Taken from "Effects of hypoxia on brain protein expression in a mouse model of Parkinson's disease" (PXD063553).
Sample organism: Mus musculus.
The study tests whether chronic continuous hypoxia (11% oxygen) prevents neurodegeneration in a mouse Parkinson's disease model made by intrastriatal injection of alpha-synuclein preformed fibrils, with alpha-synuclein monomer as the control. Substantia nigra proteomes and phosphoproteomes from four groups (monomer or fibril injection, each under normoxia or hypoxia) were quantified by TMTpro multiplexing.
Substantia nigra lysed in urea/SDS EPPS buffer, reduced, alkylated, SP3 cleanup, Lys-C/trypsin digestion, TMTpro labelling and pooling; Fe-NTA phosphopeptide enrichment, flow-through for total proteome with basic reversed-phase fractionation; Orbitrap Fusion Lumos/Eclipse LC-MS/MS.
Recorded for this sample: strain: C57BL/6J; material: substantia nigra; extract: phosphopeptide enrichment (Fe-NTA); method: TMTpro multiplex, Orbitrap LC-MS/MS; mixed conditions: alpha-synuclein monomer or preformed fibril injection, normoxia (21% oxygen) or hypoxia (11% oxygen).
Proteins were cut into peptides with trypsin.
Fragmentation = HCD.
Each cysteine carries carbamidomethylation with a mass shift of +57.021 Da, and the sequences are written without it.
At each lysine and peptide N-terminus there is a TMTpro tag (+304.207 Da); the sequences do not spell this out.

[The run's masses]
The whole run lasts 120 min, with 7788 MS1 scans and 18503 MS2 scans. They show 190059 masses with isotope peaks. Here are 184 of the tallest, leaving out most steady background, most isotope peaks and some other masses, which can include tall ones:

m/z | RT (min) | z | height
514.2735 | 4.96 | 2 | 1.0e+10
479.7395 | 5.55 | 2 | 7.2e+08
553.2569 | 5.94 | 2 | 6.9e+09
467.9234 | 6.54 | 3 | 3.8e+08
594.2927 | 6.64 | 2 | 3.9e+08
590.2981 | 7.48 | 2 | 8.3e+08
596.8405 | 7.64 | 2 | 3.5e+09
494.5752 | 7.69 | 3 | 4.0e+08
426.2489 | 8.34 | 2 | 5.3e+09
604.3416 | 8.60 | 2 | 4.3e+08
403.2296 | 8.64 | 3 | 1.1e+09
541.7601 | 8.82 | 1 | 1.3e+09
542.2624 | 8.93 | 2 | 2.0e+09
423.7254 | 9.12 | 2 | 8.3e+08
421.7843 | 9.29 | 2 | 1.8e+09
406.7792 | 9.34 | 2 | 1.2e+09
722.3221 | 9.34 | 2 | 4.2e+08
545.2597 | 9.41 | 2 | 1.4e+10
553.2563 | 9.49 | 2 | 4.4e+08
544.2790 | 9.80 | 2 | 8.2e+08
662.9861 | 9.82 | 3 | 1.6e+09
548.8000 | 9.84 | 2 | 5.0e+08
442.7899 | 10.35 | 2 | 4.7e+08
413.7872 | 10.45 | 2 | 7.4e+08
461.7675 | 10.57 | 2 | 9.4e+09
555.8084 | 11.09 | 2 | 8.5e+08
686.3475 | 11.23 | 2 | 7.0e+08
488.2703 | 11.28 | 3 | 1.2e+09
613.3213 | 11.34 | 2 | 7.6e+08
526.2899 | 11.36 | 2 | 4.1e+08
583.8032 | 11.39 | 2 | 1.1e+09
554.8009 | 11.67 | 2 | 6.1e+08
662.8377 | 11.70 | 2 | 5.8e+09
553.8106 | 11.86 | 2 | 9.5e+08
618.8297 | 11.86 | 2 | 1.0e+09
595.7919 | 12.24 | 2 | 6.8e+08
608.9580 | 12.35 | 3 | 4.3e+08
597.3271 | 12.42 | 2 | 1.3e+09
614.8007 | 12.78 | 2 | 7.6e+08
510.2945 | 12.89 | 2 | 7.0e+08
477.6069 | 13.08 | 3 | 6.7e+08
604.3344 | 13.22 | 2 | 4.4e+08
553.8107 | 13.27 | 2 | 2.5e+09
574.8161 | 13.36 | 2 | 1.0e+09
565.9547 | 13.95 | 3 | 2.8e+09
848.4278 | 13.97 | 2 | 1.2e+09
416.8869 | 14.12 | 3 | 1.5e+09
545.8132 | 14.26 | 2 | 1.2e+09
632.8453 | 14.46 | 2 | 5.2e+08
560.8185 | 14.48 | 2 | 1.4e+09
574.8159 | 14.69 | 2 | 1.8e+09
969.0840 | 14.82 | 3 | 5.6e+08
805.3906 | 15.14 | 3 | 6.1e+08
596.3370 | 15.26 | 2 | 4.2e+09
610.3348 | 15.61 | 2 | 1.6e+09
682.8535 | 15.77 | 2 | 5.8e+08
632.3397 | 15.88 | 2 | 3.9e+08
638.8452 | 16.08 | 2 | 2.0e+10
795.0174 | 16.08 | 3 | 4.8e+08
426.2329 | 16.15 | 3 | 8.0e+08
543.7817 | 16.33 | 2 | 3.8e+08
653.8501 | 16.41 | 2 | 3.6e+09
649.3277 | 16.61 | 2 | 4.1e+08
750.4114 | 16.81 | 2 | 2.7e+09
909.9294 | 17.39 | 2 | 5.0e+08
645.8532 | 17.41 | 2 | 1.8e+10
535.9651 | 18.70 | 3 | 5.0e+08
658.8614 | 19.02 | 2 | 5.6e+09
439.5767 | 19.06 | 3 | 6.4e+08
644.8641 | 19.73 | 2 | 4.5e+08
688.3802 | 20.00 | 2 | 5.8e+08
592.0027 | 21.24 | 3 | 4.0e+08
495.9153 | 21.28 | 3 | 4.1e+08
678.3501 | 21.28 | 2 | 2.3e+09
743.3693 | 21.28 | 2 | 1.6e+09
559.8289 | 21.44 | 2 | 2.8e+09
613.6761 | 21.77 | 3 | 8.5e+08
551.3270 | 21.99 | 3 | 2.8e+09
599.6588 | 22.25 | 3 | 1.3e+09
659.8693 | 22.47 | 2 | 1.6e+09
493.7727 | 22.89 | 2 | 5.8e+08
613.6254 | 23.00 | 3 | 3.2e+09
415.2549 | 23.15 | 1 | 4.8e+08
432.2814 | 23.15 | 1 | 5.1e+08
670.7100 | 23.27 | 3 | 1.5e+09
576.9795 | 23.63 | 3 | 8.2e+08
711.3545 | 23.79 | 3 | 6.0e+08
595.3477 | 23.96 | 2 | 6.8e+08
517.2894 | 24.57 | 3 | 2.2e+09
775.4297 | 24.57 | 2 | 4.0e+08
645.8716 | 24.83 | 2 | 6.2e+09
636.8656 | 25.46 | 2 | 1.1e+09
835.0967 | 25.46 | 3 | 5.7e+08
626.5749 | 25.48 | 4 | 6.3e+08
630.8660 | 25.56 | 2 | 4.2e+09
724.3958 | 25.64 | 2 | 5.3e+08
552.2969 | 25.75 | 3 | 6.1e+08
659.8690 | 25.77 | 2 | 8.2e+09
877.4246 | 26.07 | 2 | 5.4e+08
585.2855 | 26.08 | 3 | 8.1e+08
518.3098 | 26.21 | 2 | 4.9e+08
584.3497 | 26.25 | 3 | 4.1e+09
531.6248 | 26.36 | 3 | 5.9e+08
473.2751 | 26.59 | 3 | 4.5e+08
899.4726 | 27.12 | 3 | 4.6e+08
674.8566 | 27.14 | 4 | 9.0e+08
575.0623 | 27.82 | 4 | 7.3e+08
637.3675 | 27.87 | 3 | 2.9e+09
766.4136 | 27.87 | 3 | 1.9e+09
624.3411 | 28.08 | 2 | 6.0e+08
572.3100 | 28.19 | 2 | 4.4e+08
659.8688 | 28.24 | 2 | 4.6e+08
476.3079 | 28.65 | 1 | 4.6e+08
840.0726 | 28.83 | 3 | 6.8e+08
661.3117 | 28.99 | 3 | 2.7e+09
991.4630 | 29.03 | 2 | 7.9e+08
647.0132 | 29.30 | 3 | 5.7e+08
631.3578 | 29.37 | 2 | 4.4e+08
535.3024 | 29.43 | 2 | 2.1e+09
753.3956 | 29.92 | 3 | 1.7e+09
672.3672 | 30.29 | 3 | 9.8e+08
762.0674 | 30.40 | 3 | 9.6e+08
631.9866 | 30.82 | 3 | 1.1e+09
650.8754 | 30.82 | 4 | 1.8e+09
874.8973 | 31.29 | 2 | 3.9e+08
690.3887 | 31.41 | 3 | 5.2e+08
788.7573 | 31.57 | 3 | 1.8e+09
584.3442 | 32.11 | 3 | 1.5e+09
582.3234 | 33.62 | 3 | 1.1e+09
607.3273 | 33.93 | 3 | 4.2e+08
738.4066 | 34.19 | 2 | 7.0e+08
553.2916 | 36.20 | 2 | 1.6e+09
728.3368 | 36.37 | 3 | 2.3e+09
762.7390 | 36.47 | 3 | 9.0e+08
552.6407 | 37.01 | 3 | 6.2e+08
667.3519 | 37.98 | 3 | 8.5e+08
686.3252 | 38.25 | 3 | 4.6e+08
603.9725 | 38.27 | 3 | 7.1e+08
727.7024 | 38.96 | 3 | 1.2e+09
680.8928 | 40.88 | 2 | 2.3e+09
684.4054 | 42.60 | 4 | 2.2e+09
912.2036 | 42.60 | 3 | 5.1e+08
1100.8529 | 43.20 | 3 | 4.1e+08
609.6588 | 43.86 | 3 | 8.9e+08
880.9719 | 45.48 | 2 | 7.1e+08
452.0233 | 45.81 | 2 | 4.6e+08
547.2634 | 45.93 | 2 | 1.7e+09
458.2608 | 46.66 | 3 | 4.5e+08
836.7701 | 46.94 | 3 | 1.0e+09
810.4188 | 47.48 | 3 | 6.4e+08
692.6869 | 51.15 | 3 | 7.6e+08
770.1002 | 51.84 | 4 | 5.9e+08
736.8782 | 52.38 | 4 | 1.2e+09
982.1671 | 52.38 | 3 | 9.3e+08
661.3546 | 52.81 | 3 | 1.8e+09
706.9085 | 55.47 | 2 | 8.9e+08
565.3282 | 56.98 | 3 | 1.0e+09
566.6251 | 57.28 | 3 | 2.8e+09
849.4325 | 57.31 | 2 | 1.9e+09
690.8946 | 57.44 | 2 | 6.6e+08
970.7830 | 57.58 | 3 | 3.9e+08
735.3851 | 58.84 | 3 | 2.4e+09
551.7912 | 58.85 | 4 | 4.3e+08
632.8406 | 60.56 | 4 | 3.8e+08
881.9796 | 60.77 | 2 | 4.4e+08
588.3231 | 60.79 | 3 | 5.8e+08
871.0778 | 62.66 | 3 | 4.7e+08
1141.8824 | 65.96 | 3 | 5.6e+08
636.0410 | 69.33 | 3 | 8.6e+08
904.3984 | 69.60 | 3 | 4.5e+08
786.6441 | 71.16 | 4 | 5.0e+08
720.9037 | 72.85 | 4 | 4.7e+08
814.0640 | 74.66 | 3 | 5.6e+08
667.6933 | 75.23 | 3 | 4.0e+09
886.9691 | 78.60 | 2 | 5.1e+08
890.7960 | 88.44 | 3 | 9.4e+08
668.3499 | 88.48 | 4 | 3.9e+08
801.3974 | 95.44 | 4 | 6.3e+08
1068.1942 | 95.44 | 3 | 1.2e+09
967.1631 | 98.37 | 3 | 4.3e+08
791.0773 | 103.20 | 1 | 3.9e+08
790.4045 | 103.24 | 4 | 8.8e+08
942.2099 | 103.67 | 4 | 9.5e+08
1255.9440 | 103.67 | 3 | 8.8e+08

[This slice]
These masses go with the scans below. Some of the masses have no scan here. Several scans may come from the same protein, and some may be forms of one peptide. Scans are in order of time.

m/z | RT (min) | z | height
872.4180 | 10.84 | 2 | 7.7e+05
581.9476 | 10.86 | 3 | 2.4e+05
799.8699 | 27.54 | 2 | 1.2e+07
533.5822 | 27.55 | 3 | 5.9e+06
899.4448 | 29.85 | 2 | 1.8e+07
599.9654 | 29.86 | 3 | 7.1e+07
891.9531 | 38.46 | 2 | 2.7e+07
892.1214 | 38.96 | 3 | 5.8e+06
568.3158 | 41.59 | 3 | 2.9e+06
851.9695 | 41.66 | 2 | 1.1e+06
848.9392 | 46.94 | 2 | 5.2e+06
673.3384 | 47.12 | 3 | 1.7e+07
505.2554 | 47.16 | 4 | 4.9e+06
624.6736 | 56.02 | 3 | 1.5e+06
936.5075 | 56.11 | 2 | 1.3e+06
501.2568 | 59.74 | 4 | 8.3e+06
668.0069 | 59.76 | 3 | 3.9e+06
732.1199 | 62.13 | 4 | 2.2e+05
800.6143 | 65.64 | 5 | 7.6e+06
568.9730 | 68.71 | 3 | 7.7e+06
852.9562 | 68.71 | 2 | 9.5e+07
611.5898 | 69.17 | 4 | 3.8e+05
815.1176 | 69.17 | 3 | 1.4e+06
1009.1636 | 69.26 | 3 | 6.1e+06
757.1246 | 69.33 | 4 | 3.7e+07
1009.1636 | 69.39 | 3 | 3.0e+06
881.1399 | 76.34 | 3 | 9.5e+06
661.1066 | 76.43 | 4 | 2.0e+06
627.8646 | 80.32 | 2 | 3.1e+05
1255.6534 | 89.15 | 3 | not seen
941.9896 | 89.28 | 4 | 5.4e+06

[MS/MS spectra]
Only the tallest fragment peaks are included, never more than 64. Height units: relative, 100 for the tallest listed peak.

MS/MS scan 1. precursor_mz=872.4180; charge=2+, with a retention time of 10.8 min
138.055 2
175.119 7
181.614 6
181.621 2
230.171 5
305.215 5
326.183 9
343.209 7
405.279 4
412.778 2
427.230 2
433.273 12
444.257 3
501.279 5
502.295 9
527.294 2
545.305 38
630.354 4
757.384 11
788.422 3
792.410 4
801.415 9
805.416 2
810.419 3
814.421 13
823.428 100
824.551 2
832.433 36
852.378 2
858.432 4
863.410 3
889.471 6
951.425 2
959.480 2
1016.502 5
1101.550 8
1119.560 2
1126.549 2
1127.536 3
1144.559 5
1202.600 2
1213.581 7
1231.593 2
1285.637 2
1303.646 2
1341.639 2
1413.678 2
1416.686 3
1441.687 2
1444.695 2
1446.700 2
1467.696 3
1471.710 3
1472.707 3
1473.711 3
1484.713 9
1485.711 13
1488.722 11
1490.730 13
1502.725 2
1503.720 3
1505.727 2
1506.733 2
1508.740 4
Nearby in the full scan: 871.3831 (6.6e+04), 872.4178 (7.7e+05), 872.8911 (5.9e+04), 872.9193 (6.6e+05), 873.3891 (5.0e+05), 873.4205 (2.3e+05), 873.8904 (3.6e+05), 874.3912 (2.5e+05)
Assignment: QS(ph)QGTTPDTTPAR (confidence 0.99)
Peak assignments: 175.12 [y1], 305.22 [whole tag], 326.18 [y3-NH3], 343.21 [y3], 405.28 [a1], 427.23 [y4-NH3], 433.27 [b1], 444.26 [y4], 502.30 [b2-H3PO4], 527.29 [y5-H2O], 545.31 [y5], 630.35 [b3-H3PO4], 757.38 [y7], 788.42 [b5-H3PO4], 823.43 [precursor-H3PO4++], 858.43 [y8], 863.41 [precursor-H2O++], 889.47 [b6-H3PO4], 959.48 [y9], 1016.50 [y10], 1101.55 [b8-H3PO4], 1126.55 [y11-H2O], 1127.54 [y11-NH3], 1144.56 [y11], 1202.60 [b9-H3PO4], 1213.58 [y12-H3PO4], 1303.65 [b10-H3PO4]

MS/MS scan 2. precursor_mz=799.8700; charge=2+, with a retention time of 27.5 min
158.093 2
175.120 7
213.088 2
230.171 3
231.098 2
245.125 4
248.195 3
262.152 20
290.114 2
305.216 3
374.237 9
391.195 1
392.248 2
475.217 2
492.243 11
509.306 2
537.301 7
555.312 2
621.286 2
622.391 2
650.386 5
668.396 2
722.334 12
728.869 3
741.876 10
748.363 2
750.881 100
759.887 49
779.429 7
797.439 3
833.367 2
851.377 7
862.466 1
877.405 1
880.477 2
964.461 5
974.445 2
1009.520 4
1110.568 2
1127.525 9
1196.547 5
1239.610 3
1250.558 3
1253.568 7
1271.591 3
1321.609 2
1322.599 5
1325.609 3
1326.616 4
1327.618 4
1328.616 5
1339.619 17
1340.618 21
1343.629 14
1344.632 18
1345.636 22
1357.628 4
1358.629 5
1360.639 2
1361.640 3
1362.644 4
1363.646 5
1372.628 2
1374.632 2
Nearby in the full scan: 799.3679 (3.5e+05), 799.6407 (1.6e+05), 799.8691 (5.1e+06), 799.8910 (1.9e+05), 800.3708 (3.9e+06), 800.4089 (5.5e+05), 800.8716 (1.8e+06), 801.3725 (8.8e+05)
Assignment: S(ph)YIETETESR (confidence 0.99)
Peak assignments: 158.09 [y1-NH3], 175.12 [y1], 213.09 [int. ET-H2O], 231.10 [int. ET], 245.13 [y2-NH3], 262.15 [y2], 305.22 [whole tag], 391.20 [y3], 475.22 [y4-NH3], 492.24 [y4], 537.30 [b2-H3PO4], 621.29 [y5], 650.39 [b3-H3PO4], 722.33 [y6], 748.36 [b3], 750.88 [precursor-H3PO4++], 779.43 [b4-H3PO4], 833.37 [y7-H2O], 851.38 [y7], 877.41 [b4], 880.48 [b5-H3PO4], 964.46 [y8], 1009.52 [b6-H3PO4], 1110.57 [b7-H3PO4], 1127.53 [y9], 1239.61 [b8-H3PO4]

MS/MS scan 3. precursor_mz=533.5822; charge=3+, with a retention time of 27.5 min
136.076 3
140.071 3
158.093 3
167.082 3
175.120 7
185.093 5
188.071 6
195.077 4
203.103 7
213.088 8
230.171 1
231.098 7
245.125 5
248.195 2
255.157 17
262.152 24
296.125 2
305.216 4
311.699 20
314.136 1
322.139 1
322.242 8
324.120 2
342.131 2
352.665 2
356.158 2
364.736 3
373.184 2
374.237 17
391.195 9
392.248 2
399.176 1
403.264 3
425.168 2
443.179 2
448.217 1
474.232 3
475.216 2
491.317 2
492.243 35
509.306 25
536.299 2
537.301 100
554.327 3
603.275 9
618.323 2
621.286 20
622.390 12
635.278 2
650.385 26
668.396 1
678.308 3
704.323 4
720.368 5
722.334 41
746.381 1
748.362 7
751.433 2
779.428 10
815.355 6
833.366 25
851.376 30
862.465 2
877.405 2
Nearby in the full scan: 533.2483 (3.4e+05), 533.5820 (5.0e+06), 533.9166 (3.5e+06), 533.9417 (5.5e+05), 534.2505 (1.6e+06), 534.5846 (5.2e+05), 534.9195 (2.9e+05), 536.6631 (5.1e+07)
The same neutral mass as scan 2, at another charge and at about the same time. Shared peaks include scan 2's b4, y1, y2, y3, y4, y5, y6 and y7.
Assignment: S(ph)YIETETESR (confidence 0.99)
Peak assignments: 136.08 [imm Y], 158.09 [y1-NH3], 175.12 [y1], 203.10 [int. ET-CO], 213.09 [int. ET-H2O], 231.10 [int. ET], 245.13 [y2-NH3], 262.15 [y2], 305.22 [whole tag], 352.67 [y6-H2O++], 373.18 [y3-H2O], 391.20 [y3], 474.23 [y4-H2O], 475.22 [y4-NH3], 492.24 [y4], 537.30 [b2-H3PO4], 603.28 [y5-H2O], 621.29 [y5], 635.28 [b2], 650.39 [b3-H3PO4], 704.32 [y6-H2O], 720.37 [a3], 722.33 [y6], 748.36 [b3], 779.43 [b4-H3PO4], 833.37 [y7-H2O], 851.38 [y7], 877.41 [b4]

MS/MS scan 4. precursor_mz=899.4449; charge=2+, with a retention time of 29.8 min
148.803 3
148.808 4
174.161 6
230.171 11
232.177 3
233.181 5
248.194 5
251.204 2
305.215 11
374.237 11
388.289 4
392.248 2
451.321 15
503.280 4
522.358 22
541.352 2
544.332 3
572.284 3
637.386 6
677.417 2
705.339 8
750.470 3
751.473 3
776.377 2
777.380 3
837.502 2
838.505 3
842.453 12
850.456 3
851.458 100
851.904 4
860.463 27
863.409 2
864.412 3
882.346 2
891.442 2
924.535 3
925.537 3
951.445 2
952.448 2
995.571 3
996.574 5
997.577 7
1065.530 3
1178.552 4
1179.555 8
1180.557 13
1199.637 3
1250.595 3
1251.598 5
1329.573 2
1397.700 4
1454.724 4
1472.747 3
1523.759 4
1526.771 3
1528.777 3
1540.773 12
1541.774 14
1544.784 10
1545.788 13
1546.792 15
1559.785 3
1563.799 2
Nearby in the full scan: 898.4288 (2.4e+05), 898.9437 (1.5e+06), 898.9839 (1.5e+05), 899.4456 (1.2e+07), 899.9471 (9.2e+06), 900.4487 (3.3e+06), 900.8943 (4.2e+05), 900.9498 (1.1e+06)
Assignment: SES(ph)DASSLDAK (confidence 0.60); else S(ph)ESDASSLDAK (confidence 0.35)
Peak assignments, taking the likeliest candidate: 305.22 [whole tag], 392.25 [b1], 451.32 [y1], 503.28 [b2-H2O], 522.36 [y2], 637.39 [y3], 705.34 [b4-H3PO4], 750.47 [y4], 776.38 [b5-H3PO4], 837.50 [y5], 850.46 [precursor-H3PO4++], 863.41 [b6-H3PO4], 924.54 [y6], 995.57 [y7], 1178.55 [b9-H3PO4]

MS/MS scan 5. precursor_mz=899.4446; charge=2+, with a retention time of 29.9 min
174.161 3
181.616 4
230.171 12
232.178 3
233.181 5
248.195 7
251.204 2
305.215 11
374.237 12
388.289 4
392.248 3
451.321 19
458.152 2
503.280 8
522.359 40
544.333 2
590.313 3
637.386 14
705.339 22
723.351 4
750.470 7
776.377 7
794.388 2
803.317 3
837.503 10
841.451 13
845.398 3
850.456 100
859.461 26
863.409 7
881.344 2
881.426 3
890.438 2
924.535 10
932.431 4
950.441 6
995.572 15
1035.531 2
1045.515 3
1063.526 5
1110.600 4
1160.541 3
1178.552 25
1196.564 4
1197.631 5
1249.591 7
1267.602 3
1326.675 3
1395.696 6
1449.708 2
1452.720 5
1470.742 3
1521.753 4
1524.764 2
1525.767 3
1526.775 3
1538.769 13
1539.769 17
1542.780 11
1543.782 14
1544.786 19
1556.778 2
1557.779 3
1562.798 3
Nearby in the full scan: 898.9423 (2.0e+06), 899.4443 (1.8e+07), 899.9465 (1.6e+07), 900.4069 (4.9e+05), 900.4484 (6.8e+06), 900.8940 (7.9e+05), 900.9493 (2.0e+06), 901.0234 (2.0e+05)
Assignment: S(ph)ESDASSLDAK (confidence 0.98)
Peak assignments: 305.22 [whole tag], 451.32 [y1], 503.28 [b2-H3PO4], 522.36 [y2], 590.31 [b3-H3PO4], 637.39 [y3], 705.34 [b4-H3PO4], 750.47 [y4], 776.38 [b5-H3PO4], 803.32 [b4], 837.50 [y5], 850.46 [precursor-H3PO4++], 863.41 [b6-H3PO4], 890.44 [precursor-H2O++], 924.54 [y6], 950.44 [b7-H3PO4], 995.57 [y7], 1063.53 [b8-H3PO4], 1110.60 [y8], 1178.55 [b9-H3PO4], 1197.63 [y9], 1249.59 [b10-H3PO4], 1326.68 [y10]

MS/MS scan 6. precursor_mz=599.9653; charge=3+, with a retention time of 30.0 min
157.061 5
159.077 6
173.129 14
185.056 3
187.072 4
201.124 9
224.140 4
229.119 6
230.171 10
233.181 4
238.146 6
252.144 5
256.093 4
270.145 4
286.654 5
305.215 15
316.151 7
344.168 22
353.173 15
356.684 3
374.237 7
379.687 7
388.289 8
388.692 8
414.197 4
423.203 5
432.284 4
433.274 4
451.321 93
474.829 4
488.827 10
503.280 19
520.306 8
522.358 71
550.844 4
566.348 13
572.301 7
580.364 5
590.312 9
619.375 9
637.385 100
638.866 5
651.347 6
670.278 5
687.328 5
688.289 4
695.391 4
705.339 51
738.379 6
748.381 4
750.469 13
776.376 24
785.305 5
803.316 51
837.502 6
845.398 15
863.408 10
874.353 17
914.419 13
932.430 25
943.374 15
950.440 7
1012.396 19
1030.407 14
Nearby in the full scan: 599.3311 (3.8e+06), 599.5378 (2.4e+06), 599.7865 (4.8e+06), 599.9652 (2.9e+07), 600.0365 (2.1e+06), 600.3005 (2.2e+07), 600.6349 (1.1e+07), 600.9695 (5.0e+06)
The same neutral mass as scan 5, in a different charge state and at about the same time. Shared peaks include that scan's b4, y1, y2, y3, y4 and y5.
Assignment: S(ph)ESDASSLDAK (confidence 0.99)
Peak assignments: 159.08 [int. AS], 173.13 [int. SL-CO], 187.07 [int. DA], 201.12 [int. SL], 229.12 [int. LD], 305.22 [whole tag], 316.15 [int. SLD], 451.32 [y1], 503.28 [b2-H3PO4], 522.36 [y2], 590.31 [b3-H3PO4], 619.38 [y3-H2O], 637.39 [y3], 670.28 [b3-H2O], 688.29 [b3], 705.34 [b4-H3PO4], 750.47 [y4], 776.38 [b5-H3PO4], 785.31 [b4-H2O], 803.32 [b4], 837.50 [y5], 863.41 [b6-H3PO4], 874.35 [b5], 943.37 [b6-H2O], 950.44 [b7-H3PO4], 1030.41 [b7-H2O]

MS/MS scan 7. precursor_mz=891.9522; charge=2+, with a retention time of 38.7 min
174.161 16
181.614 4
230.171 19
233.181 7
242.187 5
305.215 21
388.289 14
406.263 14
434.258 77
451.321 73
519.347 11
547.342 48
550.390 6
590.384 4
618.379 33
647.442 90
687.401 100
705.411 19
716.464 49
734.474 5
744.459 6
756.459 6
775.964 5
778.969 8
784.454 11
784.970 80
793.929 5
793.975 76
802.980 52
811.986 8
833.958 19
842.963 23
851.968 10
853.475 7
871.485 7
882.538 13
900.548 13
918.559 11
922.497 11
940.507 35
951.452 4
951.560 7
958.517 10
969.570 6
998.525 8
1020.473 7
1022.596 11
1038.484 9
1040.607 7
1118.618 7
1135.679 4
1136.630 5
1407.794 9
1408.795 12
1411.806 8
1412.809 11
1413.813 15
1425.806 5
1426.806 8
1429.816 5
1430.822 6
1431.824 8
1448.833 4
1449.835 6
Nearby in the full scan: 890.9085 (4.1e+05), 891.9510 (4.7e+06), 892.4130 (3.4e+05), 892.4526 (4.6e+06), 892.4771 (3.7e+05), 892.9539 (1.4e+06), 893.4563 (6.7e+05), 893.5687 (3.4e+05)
Assignment: EIAS(ph)PSS(ph)PVK (confidence 0.75); else EIAS(ph)PS(ph)SPVK (confidence 0.20)
Peak assignments, taking the likeliest candidate: 305.22 [whole tag], 406.26 [a1], 434.26 [b1], 451.32 [y1], 519.35 [a2], 547.34 [b2], 550.39 [y2], 590.38 [a3], 618.38 [b3], 647.44 [y3], 687.40 [b4-H3PO4], 716.46 [y4-H3PO4], 784.45 [b5-H3PO4], 842.96 [precursor-H3PO4++], 871.49 [b6-H3PO4], 900.55 [y6-H3PO4], 951.45 [b6-H2O], 998.53 [y6], 1038.48 [b7-H3PO4]

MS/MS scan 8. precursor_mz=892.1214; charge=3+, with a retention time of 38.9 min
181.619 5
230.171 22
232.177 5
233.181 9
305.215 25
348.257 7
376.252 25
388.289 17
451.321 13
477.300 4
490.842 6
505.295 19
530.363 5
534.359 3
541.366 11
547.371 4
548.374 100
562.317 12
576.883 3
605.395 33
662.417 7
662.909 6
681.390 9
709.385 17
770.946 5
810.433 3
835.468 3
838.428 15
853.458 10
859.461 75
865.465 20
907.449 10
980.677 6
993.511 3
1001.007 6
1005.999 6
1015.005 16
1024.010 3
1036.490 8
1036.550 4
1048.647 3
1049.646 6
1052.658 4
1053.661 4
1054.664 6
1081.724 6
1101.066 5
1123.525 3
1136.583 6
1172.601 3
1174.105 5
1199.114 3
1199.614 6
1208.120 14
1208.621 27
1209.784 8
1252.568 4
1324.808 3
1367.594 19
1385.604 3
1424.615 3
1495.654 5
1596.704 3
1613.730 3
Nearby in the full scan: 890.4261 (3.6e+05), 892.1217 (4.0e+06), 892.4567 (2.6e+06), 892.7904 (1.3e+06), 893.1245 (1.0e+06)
Assignment: AEGFES(ph)ESEDGATKPK (confidence 0.98)
Peak assignments: 305.22 [whole tag], 348.26 [a1], 376.25 [b1], 451.32 [y1], 477.30 [a2], 490.84 [y3++], 505.30 [b2], 530.36 [y2-H2O], 534.36 [int. TK], 541.37 [y4++], 548.37 [y2], 562.32 [b3], 576.88 [y5++], 605.40 [y6++], 662.42 [int. GATK], 662.91 [y7++], 681.39 [a4], 709.39 [b4], 770.95 [y9++], 810.43 [a5], 835.47 [y10++], 838.43 [b5], 859.46 [precursor-H3PO4+++], 907.45 [b6-H3PO4], 980.68 [y3], 1015.01 [b14-H3PO4++], 1036.49 [b7-H3PO4], 1036.55 [y14-H3PO4++], 1081.72 [y4], 1101.07 [y15-H3PO4++], 1123.53 [b8-H3PO4], 1209.78 [y6], 1252.57 [b9-H3PO4], 1324.81 [y7], 1367.59 [b10-H3PO4], 1424.62 [b11-H3PO4], 1495.65 [b12-H3PO4], 1596.70 [b13-H3PO4]

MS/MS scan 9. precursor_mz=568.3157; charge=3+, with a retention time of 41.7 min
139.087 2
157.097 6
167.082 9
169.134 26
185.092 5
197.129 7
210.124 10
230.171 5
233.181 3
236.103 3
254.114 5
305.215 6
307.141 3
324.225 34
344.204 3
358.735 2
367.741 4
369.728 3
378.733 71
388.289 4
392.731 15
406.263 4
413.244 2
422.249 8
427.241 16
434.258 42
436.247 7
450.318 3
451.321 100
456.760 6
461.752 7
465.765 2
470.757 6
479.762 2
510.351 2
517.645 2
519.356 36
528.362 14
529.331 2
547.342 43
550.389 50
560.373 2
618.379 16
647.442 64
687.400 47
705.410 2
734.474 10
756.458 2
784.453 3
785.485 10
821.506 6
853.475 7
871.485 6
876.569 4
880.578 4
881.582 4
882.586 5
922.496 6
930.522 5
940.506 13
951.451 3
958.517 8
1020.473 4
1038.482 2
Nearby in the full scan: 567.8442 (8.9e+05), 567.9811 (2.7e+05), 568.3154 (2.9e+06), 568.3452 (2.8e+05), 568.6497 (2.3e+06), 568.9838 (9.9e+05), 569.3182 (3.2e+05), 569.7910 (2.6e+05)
Assignment: EIAS(ph)PSSPVK (confidence 0.99)
Peak assignments: 157.10 [int. PS-CO], 167.08 [int. PS-H2O], 169.13 [int. PV-CO], 185.09 [int. PS], 197.13 [int. PV], 305.22 [whole tag], 324.23 [y3++], 358.74 [y4-H2O++], 367.74 [y4++], 406.26 [a1], 434.26 [b1], 451.32 [y1], 529.33 [b2-H2O], 547.34 [b2], 550.39 [y2], 618.38 [b3], 647.44 [y3], 687.40 [b4-H3PO4], 734.47 [y4], 784.45 [b5-H3PO4], 821.51 [y5], 871.49 [b6-H3PO4], 951.45 [b6-H2O], 958.52 [b7-H3PO4], 1038.48 [b7-H2O]

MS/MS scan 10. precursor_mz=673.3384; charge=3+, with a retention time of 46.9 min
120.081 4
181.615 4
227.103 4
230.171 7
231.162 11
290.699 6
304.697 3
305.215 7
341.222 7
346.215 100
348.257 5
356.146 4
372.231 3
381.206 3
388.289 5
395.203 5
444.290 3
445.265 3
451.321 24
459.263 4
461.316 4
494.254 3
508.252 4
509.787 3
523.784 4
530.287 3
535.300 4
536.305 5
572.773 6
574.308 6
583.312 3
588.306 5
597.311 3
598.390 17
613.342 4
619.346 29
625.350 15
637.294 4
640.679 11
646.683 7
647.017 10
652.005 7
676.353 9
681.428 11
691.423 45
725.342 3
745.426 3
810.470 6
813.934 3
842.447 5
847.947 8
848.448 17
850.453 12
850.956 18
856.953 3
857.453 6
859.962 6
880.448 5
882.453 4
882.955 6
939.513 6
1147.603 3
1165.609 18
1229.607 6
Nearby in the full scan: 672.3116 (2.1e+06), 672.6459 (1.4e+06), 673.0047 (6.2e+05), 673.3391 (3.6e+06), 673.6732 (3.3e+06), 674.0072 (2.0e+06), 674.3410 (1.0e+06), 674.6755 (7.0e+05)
Assignment: RFT(ph)PEEEM(ox)FK (confidence 0.99)
Peak assignments: 120.08 [imm F], 227.10 [int. PE], 231.16 [b1++], 304.70 [b2++], 305.22 [whole tag], 346.22 [b3-H3PO4++], 356.15 [int. PEE], 395.20 [b3++], 451.32 [y1], 459.26 [b5-H3PO4++], 461.32 [b1], 508.25 [b5++], 523.78 [b6-H3PO4++], 572.77 [b6++], 588.31 [b7-H3PO4++], 598.39 [y2], 637.29 [b7++], 640.68 [precursor-H3PO4+++], 652.01 [precursor-CH4SO+++], 681.43 [y3-CH4SO], 691.42 [b3-H3PO4], 745.43 [y3], 810.47 [y4-CH4SO], 939.51 [y5-CH4SO], 1165.61 [y7-CH4SO], 1229.61 [y7]

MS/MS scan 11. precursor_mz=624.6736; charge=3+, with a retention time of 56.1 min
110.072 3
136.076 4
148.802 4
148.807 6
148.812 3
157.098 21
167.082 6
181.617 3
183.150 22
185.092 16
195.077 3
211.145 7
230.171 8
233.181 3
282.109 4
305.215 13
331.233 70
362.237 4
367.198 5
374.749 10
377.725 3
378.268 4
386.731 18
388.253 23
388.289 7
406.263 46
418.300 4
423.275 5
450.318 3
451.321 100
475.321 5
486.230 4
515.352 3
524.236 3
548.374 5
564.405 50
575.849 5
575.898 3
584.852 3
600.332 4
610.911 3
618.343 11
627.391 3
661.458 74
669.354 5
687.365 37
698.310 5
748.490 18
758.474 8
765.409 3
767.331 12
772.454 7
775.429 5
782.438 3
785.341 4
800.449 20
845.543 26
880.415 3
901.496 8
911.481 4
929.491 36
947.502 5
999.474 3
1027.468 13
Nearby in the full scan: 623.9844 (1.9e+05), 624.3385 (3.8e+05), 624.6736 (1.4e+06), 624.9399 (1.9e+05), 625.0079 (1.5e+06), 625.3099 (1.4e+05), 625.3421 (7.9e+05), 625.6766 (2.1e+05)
Assignment: T(ph)PDSLEPSPLK (confidence 0.85); else TPDS(ph)LEPSPLK (confidence 0.15)
Peak assignments, taking the likeliest candidate: 157.10 [int. PS-CO], 167.08 [int. PS-H2O], 183.15 [int. PL-CO], 185.09 [int. PS], 211.15 [int. PL], 305.22 [whole tag], 331.23 [y3++], 374.75 [y4++], 423.28 [y5++], 451.32 [y1], 486.23 [b1], 564.41 [y2], 600.33 [b3-H3PO4], 661.46 [y3], 687.37 [b4-H3PO4], 698.31 [b3], 748.49 [y4], 767.33 [b4-H2O], 785.34 [b4], 800.45 [b5-H3PO4], 845.54 [y5], 880.42 [b5-H2O], 929.49 [b6-H3PO4], 999.47 [a6], 1027.47 [b6]

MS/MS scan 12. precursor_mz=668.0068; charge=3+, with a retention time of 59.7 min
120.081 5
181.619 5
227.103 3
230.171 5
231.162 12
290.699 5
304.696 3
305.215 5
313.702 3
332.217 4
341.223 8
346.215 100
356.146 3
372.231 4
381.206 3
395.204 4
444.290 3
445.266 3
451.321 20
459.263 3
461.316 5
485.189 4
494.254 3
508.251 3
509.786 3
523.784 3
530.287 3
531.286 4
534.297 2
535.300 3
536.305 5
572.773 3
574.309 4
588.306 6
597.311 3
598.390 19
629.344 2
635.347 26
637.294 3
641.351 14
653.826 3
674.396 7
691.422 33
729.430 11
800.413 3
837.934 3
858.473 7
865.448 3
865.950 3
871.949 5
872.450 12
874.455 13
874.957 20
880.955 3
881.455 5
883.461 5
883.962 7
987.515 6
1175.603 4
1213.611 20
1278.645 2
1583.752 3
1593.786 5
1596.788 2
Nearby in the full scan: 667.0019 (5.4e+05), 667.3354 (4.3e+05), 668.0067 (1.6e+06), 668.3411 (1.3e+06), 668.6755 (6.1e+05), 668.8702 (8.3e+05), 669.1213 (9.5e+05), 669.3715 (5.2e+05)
Against scan 10, the neutral mass is about 15.99 Da lighter. Recurring here: scan 10's b1++, b2++, b3++, b5++, b6++, b7++, y1 and y2. Shifted by that mass: that scan's y3 to 729.43, y7 to 1213.61.
Assignment: RFT(ph)PEEEMFK (confidence 0.99)
Peak assignments: 120.08 [imm F], 227.10 [int. PE], 231.16 [b1++], 304.70 [b2++], 305.22 [whole tag], 346.22 [b3-H3PO4++], 356.15 [int. PEE], 395.20 [b3++], 451.32 [y1], 459.26 [b5-H3PO4++], 461.32 [b1], 485.19 [int. PEEE], 508.25 [b5++], 523.78 [b6-H3PO4++], 572.77 [b6++], 588.31 [b7-H3PO4++], 598.39 [y2], 635.35 [precursor-H3PO4+++], 637.29 [b7++], 653.83 [b8-H3PO4++], 691.42 [b3-H3PO4], 729.43 [y3], 858.47 [y4], 987.52 [y5], 1175.60 [b7-H3PO4], 1213.61 [y7]

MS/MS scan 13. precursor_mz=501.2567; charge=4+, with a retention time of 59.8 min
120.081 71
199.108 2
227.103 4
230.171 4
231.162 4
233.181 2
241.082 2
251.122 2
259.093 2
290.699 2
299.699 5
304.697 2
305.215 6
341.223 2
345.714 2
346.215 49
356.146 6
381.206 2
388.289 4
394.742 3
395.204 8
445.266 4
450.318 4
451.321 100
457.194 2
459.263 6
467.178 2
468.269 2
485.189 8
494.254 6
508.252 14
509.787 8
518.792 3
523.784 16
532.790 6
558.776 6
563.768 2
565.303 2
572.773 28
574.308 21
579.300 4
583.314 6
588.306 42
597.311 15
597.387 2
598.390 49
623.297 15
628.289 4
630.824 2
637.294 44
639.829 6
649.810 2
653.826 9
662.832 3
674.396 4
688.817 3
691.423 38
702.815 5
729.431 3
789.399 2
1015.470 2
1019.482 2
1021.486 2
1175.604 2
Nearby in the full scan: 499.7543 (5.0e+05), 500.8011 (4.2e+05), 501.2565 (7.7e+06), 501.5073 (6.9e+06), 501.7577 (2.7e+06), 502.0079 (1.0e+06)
The same neutral mass as scan 12, in a different charge state and at about the same time. The peaks in common include scan 12's b2++, b3++, b5++, b6++, b7++, y1, y2 and y3.
Assignment: RFT(ph)PEEEMFK (confidence 0.99)
Peak assignments: 120.08 [imm F], 199.11 [int. PE-CO], 227.10 [int. PE], 231.16 [b1++], 241.08 [int. EE-H2O], 259.09 [int. EE], 299.70 [y2++], 304.70 [b2++], 305.22 [whole tag], 346.22 [b3-H3PO4++], 356.15 [int. PEE], 394.74 [b4-H3PO4++], 395.20 [b3++], 451.32 [y1], 459.26 [b5-H3PO4++], 485.19 [int. PEEE], 508.25 [b5++], 523.78 [b6-H3PO4++], 563.77 [b6-H2O++], 572.77 [b6++], 588.31 [b7-H3PO4++], 598.39 [y2], 628.29 [b7-H2O++], 637.29 [b7++], 653.83 [b8-H3PO4++], 688.82 [y8-H2O++], 691.42 [b3-H3PO4], 702.82 [b8++], 729.43 [y3], 789.40 [b3], 1175.60 [b7-H3PO4]

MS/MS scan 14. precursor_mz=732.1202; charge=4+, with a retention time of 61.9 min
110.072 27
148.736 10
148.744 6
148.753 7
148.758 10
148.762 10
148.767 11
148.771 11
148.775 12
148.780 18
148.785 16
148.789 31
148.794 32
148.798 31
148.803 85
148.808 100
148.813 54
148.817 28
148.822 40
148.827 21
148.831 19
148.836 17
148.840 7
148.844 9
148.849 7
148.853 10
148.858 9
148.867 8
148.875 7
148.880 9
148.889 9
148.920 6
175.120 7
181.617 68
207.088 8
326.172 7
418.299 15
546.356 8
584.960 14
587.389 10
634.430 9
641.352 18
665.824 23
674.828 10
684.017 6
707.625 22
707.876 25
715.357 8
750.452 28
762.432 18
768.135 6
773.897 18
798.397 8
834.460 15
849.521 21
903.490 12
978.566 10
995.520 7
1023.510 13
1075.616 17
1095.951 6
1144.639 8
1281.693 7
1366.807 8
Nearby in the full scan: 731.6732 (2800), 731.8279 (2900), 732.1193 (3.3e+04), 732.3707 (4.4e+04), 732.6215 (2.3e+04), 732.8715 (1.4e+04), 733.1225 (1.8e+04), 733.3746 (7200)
Assignment: IQTDTCHSTVVHS(ph)PEVYSVIIR (confidence 0.99)
Peak assignments: 110.07 [imm H], 175.12 [y1], 326.17 [int. PEV], 418.30 [b1], 546.36 [b2], 587.39 [y5], 641.35 [y11-H3PO4++], 665.82 [b9-H2O++], 674.83 [b9++], 707.63 [precursor-H3PO4++++], 707.88 [precursor-H3PO4++++ isotope], 715.36 [b10-H2O++], 750.45 [y6], 762.43 [b4], 773.90 [b11++], 834.46 [y15-H3PO4++], 849.52 [y7], 978.57 [y8], 995.52 [a6], 1023.51 [b6], 1075.62 [y9], 1144.64 [y10-H3PO4], 1281.69 [y11-H3PO4]

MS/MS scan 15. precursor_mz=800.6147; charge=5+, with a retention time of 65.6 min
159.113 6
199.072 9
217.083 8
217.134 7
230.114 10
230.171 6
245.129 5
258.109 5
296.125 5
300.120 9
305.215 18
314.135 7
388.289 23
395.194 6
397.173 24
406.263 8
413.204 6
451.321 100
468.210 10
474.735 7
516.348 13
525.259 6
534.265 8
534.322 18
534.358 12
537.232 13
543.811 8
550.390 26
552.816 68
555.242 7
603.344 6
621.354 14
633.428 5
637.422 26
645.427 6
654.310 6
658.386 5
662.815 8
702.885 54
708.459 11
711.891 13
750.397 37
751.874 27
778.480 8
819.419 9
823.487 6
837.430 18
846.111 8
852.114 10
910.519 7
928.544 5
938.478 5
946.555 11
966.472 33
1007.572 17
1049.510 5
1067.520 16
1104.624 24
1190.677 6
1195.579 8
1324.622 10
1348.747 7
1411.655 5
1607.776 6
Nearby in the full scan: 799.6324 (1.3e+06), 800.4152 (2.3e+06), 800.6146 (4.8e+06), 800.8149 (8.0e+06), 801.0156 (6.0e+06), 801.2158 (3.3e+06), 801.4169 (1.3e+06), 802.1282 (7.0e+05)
Assignment: TQSESETQESLT(ph)PSEVTKPFPPSDASVK (confidence 0.70); else TQSESETQESLTPS(ph)EVTKPFPPSDASVK (confidence 0.20); else TQSESETQESLTPSEVT(ph)KPFPPSDASVK (confidence 0.05)
Peak assignments, taking the likeliest candidate: 199.07 [int. SE-H2O], 217.08 [int. SE], 217.13 [int. PF-CO], 230.11 [int. TQ], 245.13 [int. PF], 258.11 [int. QE], 296.13 [int. PSE-H2O], 300.12 [int. PSD], 305.22 [whole tag], 314.14 [int. PSE], 397.17 [int. PPSD], 406.26 [b1], 413.20 [int. PSEV], 451.32 [y1], 468.21 [int. PPSDA], 516.35 [int. TK-H2O], 534.32 [b2], 534.36 [int. TK], 543.81 [y8-H2O++], 550.39 [y2], 552.82 [y8++], 555.24 [int. PPSDAS], 603.34 [b3-H2O], 621.35 [b3], 633.43 [int. VTK], 637.42 [y3], 708.46 [y4], 750.40 [b4], 778.48 [int. TKPF], 819.42 [b5-H2O], 823.49 [y5], 837.43 [b5], 910.52 [y6], 938.48 [a6], 946.56 [int. PSEVTK], 966.47 [b6], 1007.57 [y7], 1049.51 [b7-H2O], 1067.52 [b7], 1104.62 [y8], 1195.58 [b8], 1324.62 [b9], 1348.75 [y10], 1411.66 [b10], 1607.78 [b12-H3PO4]

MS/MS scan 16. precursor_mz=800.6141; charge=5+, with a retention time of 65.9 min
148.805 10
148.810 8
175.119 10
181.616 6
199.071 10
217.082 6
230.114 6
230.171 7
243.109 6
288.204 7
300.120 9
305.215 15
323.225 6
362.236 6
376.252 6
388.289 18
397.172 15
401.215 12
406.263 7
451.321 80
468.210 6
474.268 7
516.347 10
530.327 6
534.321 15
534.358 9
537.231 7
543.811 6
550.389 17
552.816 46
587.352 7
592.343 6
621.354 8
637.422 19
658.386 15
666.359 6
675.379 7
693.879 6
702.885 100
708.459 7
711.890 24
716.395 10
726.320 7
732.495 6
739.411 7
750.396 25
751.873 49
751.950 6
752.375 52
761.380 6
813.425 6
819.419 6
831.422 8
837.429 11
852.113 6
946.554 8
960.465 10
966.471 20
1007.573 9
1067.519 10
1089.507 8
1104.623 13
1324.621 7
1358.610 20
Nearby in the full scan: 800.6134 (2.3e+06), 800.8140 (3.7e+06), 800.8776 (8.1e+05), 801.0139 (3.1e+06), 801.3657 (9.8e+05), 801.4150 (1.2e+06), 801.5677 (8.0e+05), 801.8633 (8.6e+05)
Assignment: TQSESETQESLT(ph)PSEVTKPFPPSDASVK (confidence 0.45); else TQSESETQES(ph)LTPSEVTKPFPPSDASVK (confidence 0.25); else TQSESETQESLTPS(ph)EVTKPFPPSDASVK (confidence 0.20); else TQSESETQESLTPSEVT(ph)KPFPPSDASVK (confidence 0.10)
Peak assignments, taking the likeliest candidate: 300.12 [int. PSD], 305.22 [whole tag], 397.17 [int. PPSD], 406.26 [b1], 451.32 [y1], 468.21 [int. PPSDA], 534.32 [b2], 543.81 [y8-H2O++], 550.39 [y2], 552.82 [y8++], 621.35 [b3], 637.42 [y3], 666.36 [y10-NH3++], 708.46 [y4], 750.40 [b4], 819.42 [b5-H2O], 837.43 [b5], 946.55 [int. PSEVTK], 966.47 [b6], 1007.57 [y7], 1067.52 [b7], 1104.62 [y8], 1324.62 [b9]

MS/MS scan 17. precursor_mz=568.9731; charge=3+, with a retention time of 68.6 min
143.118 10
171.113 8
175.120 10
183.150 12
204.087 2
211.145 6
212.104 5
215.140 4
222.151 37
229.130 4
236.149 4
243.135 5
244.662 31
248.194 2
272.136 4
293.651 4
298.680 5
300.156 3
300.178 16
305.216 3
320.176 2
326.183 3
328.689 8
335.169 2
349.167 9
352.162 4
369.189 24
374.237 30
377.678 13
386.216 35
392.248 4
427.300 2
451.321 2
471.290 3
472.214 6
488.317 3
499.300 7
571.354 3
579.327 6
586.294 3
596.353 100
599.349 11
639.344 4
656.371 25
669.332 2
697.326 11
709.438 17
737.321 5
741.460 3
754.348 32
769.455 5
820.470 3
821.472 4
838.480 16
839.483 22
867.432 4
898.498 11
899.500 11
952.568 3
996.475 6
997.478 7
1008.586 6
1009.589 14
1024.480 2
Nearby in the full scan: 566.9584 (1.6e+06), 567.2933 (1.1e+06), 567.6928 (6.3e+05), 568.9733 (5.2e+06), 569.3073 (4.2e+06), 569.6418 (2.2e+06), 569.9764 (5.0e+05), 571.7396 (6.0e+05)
Assignment: S(ph)PQGLELPLPNR (confidence 0.99)
Peak assignments: 143.12 [int. GL-CO], 171.11 [int. GL], 175.12 [y1], 183.15 [int. LP-CO], 211.15 [int. LP], 212.10 [int. PN], 215.14 [int. LE-CO], 243.14 [int. LE], 272.14 [y2-NH3], 298.68 [y5++], 300.16 [int. GLE], 305.22 [whole tag], 369.19 [y3-NH3], 386.22 [y3], 471.29 [b2-H3PO4], 472.21 [b1], 499.30 [y4], 579.33 [y5-NH3], 596.35 [y5], 599.35 [b3-H3PO4], 656.37 [b4-H3PO4], 669.33 [a3], 697.33 [b3], 709.44 [y6], 737.32 [b4-NH3], 754.35 [b4], 769.46 [b5-H3PO4], 820.47 [y7-H2O], 838.48 [y7], 867.43 [b5], 898.50 [b6-H3PO4], 899.50 [b6-H3PO4 isotope], 996.48 [b6], 997.48 [b6 isotope], 1008.59 [y9]

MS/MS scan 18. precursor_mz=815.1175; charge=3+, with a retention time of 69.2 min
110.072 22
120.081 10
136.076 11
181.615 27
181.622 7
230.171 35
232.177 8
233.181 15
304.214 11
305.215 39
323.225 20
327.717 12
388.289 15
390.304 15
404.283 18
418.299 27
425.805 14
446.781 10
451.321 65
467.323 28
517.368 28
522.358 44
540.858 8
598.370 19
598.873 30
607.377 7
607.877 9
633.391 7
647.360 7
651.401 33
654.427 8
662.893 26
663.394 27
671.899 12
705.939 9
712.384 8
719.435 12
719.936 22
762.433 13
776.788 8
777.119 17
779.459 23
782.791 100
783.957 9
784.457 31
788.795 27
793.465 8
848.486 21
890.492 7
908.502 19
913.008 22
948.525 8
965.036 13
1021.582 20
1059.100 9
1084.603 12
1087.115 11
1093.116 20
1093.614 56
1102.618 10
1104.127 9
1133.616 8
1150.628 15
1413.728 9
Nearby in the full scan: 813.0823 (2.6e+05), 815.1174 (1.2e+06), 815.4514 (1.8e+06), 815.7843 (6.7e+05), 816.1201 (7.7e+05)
Assignment: IKT(ph)FDELEQEAK (confidence 0.99)
Peak assignments: 120.08 [imm F], 305.22 [whole tag], 390.30 [a1], 418.30 [b1], 425.81 [b2++], 451.32 [y1], 467.32 [b3-H3PO4++], 522.36 [y2], 540.86 [b4-H3PO4++], 598.37 [b5-H3PO4++], 633.39 [y3-H2O], 647.36 [b5++], 651.40 [y3], 662.89 [b6-H3PO4++], 663.39 [b6-H3PO4++ isotope], 719.44 [b7-H3PO4++], 762.43 [y4-NH3], 779.46 [y4], 783.96 [b8-H3PO4++], 890.49 [y5-H2O], 908.50 [y5], 1021.58 [y6], 1150.63 [y7]

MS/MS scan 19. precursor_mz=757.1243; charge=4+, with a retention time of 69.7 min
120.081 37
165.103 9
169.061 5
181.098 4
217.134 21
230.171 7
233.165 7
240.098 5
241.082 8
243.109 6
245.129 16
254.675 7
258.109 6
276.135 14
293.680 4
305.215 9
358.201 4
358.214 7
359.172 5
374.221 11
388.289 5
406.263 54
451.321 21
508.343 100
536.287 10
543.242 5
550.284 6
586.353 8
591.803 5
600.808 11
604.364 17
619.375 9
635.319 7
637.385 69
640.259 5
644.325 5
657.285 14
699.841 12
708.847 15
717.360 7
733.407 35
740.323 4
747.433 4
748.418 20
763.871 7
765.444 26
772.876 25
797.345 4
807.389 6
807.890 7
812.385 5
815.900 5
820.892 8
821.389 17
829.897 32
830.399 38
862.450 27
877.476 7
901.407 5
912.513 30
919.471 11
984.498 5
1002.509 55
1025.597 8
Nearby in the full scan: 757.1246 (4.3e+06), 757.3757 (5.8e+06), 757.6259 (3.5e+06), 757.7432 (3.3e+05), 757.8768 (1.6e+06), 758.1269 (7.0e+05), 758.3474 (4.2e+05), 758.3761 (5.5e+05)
Assignment: TPTEEGT(ph)PTSEQNPFLFQEGK (confidence 0.98)
Peak assignments: 120.08 [imm F], 217.13 [int. PF-CO], 240.10 [int. EQ-H2O], 243.11 [int. QN], 245.13 [int. PF], 254.68 [y2++], 258.11 [int. EQ], 276.14 [int. FQ], 305.22 [whole tag], 358.21 [int. PFL], 359.17 [int. NPF], 374.22 [y4-H2O++], 406.26 [b1], 451.32 [y1], 508.34 [y2], 536.29 [int. FLFQ], 543.24 [int. PTSEQ], 586.35 [b3-H2O], 604.36 [b3], 619.38 [y3-H2O], 637.39 [y3], 657.29 [int. PTSEQN], 733.41 [b4], 747.43 [y4-H2O], 748.42 [y4-NH3], 765.44 [y4], 862.45 [b5], 912.51 [y5], 919.47 [b6], 1002.51 [b7-H3PO4], 1025.60 [y6]

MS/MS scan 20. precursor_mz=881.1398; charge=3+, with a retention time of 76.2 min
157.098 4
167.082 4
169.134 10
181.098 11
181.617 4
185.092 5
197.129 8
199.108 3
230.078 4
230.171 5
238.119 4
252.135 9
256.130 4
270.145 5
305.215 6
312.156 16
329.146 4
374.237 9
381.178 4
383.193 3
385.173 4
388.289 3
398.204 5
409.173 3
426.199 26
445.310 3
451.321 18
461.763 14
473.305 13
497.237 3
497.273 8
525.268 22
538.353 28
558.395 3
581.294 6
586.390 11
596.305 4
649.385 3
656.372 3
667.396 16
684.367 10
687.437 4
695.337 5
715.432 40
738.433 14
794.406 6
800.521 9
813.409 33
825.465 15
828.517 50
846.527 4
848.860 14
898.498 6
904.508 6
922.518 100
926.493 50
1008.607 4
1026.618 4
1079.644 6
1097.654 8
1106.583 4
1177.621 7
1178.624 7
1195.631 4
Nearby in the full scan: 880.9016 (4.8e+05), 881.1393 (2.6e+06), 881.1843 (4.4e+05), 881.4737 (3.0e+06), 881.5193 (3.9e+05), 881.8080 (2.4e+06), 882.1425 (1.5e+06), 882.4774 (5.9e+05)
Assignment: S(ph)VIEIPTAPVDNVPSAESK (confidence 0.99)
Peak assignments: 157.10 [int. PS-CO], 167.08 [int. PS-H2O], 169.13 [int. PV-CO], 181.10 [int. PT-H2O], 185.09 [int. PS], 197.13 [int. PV], 199.11 [int. PT], 230.08 [int. DN], 238.12 [int. PSA-H2O], 252.14 [int. PTA-H2O], 256.13 [int. PSA], 270.15 [int. PTA], 305.22 [whole tag], 312.16 [int. PVD], 329.15 [int. VDN], 383.19 [int. APVD], 385.17 [int. PSAE], 398.20 [int. NVPS], 426.20 [int. PVDN], 451.32 [y1], 461.76 [y6++], 473.31 [b2-H3PO4], 525.27 [int. PVDNV], 538.35 [y2], 581.29 [int. PTAPVD], 586.39 [b3-H3PO4], 649.39 [y3-H2O], 656.37 [a3], 667.40 [y3], 684.37 [b3], 715.43 [b4-H3PO4], 738.43 [y4], 813.41 [b4], 825.47 [y5], 828.52 [b5-H3PO4], 898.50 [a5], 904.51 [y6-H2O], 922.52 [y6], 926.49 [b5], 1026.62 [b7-H3PO4], 1097.65 [b8-H3PO4], 1106.58 [b7-H2O], 1177.62 [b8-H2O], 1178.62 [b8-H2O isotope], 1195.63 [b8]

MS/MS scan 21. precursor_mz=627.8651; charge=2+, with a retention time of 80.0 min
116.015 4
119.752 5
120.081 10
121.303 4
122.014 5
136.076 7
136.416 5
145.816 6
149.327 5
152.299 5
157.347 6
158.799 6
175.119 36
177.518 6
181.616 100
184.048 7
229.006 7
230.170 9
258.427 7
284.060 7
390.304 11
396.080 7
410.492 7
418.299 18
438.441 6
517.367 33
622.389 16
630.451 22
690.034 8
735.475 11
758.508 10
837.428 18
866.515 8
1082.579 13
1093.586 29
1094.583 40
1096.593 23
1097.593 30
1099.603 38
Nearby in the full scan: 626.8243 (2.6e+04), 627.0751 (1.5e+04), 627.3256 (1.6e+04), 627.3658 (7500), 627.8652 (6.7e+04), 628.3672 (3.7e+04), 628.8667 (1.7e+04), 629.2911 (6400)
Assignment: IFGLMVDR (confidence 0.75); else something else (confidence 0.25)
Peak assignments: 120.08 [imm F], 175.12 [y1], 390.30 [a1], 418.30 [b1], 622.39 [b3], 735.48 [b4], 837.43 [y7], 866.52 [b5]

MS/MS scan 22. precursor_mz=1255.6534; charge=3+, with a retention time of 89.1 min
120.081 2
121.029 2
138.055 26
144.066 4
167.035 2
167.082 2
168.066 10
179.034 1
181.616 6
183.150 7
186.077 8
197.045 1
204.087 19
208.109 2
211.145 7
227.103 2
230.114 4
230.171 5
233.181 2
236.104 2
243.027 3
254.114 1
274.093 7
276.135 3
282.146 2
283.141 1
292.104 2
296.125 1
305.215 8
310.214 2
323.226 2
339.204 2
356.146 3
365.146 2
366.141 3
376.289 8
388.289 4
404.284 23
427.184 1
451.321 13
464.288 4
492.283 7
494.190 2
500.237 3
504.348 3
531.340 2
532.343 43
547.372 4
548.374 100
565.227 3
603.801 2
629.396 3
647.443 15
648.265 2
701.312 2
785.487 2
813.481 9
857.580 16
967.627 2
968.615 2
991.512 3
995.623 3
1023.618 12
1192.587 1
Assignment: VQPPSPLPSSIDSNSS(ph)PEEATQFQPIVPK (confidence 0.40); else VQPPSPLPS(ph)SIDSNSSPEEATQFQPIVPK (confidence 0.10); else VQPPSPLPSS(ph)IDSNSSPEEATQFQPIVPK (confidence 0.10); else VQPPSPLPSSIDSNS(ph)SPEEATQFQPIVPK (confidence 0.10); else something else (confidence 0.30)
Peak assignments, taking the likeliest candidate: 120.08 [imm F], 183.15 [int. PL-CO], 211.15 [int. PL], 227.10 [int. PE], 230.11 [int. TQ], 276.14 [int. QF], 282.15 [int. PPS], 305.22 [whole tag], 310.21 [int. PIV], 339.20 [int. QPI], 356.15 [int. PEE], 376.29 [a1], 404.28 [b1], 427.18 [int. PEEA], 451.32 [y1], 492.28 [int. PPSPL], 500.24 [int. PSSID], 504.35 [a2], 532.34 [b2], 548.37 [y2], 629.40 [b3], 647.44 [y3], 785.49 [a5], 813.48 [b5], 857.58 [y5], 968.62 [y6-NH3], 995.62 [a7], 1023.62 [b7]

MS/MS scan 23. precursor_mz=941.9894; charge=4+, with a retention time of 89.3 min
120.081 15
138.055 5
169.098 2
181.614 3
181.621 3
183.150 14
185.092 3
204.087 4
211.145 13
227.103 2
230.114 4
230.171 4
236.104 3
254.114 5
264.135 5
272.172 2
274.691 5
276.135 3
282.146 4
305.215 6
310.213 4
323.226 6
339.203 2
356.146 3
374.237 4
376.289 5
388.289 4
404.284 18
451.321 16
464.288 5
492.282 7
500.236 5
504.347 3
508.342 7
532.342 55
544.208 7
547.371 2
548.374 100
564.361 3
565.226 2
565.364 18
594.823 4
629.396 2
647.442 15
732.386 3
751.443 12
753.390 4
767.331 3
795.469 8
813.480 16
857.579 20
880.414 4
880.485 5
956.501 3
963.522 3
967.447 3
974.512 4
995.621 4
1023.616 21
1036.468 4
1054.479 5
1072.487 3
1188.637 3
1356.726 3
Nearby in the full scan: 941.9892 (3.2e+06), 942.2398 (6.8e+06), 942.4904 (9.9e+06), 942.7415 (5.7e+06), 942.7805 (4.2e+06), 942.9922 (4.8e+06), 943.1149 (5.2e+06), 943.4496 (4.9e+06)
Assignment: VQPPSPLPSSIDSNSS(ph)PEEATQFQPIVPK (confidence 0.40); else VQPPSPLPS(ph)SIDSNSSPEEATQFQPIVPK (confidence 0.10); else VQPPSPLPSS(ph)IDSNSSPEEATQFQPIVPK (confidence 0.10); else VQPPSPLPSSIDSNS(ph)SPEEATQFQPIVPK (confidence 0.10); else something else (confidence 0.30)
Peak assignments, taking the likeliest candidate: 120.08 [imm F], 183.15 [int. PL-CO], 185.09 [int. PS], 211.15 [int. PL], 227.10 [int. PE], 230.11 [int. TQ], 264.14 [int. PPS-H2O], 274.69 [y2++], 276.14 [int. QF], 282.15 [int. PPS], 305.22 [whole tag], 310.21 [int. PIV], 339.20 [int. QPI], 356.15 [int. PEE], 376.29 [a1], 404.28 [b1], 451.32 [y1], 492.28 [int. PPSPL], 500.24 [int. PSSID], 504.35 [a2], 532.34 [b2], 548.37 [y2], 629.40 [b3], 647.44 [y3], 795.47 [b5-H2O], 813.48 [b5], 857.58 [y5], 995.62 [a7], 1023.62 [b7]

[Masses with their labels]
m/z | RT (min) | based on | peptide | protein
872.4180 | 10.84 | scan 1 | QS(ph)QGTTPDTTPAR | Ank2
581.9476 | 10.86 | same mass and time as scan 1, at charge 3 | QS(ph)QGTTPDTTPAR | Ank2
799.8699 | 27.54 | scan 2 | S(ph)YIETETESR | Ank2
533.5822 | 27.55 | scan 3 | S(ph)YIETETESR | Ank2
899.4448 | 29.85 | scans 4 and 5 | S(ph)ESDASSLDAK | Ank2
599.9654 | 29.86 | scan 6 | S(ph)ESDASSLDAK | Ank2
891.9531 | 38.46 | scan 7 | EIAS(ph)PSS(ph)PVK (site uncertain) | Ank2
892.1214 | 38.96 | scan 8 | AEGFES(ph)ESEDGATKPK | Ank2
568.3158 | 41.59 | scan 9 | EIAS(ph)PSSPVK | Ank2
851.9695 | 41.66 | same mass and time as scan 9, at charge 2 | EIAS(ph)PSSPVK | Ank2
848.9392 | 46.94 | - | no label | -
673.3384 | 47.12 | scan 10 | RFT(ph)PEEEM(ox)FK | Ank2
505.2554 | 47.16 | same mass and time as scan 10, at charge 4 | RFT(ph)PEEEM(ox)FK | Ank2
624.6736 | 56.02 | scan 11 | T(ph)PDSLEPSPLK (site uncertain) | Ank2
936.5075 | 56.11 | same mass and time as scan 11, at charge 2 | T(ph)PDSLEPSPLK (site uncertain) | Ank2
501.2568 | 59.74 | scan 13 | RFT(ph)PEEEMFK | Ank2
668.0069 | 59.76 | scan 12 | RFT(ph)PEEEMFK | Ank2
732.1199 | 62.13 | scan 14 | IQTDTCHSTVVHS(ph)PEVYSVIIR | Ank2
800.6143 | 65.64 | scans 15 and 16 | TQSESETQESLT(ph)PSEVTKPFPPSDASVK (site uncertain) | Ank2
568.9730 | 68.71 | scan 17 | S(ph)PQGLELPLPNR | Ank2
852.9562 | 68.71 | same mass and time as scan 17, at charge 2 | S(ph)PQGLELPLPNR | Ank2
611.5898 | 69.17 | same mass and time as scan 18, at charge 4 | IKT(ph)FDELEQEAK | Ank2
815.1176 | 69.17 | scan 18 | IKT(ph)FDELEQEAK | Ank2
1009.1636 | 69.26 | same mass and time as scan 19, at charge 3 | TPTEEGT(ph)PTSEQNPFLFQEGK | Ank2
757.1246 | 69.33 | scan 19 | TPTEEGT(ph)PTSEQNPFLFQEGK | Ank2
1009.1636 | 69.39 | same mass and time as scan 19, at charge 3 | TPTEEGT(ph)PTSEQNPFLFQEGK | Ank2
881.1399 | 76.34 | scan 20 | S(ph)VIEIPTAPVDNVPSAESK | Ank2
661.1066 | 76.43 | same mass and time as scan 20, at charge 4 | S(ph)VIEIPTAPVDNVPSAESK | Ank2
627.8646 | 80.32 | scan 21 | IFGLMVDR (uncertain) | Ank2, if the peptide is right
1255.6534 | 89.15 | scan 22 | VQPPSPLPSSIDSNSS(ph)PEEATQFQPIVPK (only a guess) | Ank2, if the peptide is right
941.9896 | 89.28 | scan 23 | VQPPSPLPSSIDSNSS(ph)PEEATQFQPIVPK (only a guess) | Ank2, if the peptide is right

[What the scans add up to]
- Scans 1, 2, 3, 4, 5, 6, 7, 8, 9, 10, 11, 12, 13, 14, 15, 16, 17, 18, 19 and 20: 13 peptides of Ankyrin-2 (Ank2, Q8C8R3). These scans cover residues 2322-2349, 2364-2375, 2410-2420, 2540-2549, 2554-2565, 2821-2830, 2901-2922, 3031-3064, 3236-3254, 3343-3353, 3362-3371 and 3374-3389 of its 3898 residues. Scans 21, 22 and 23 may belong here too.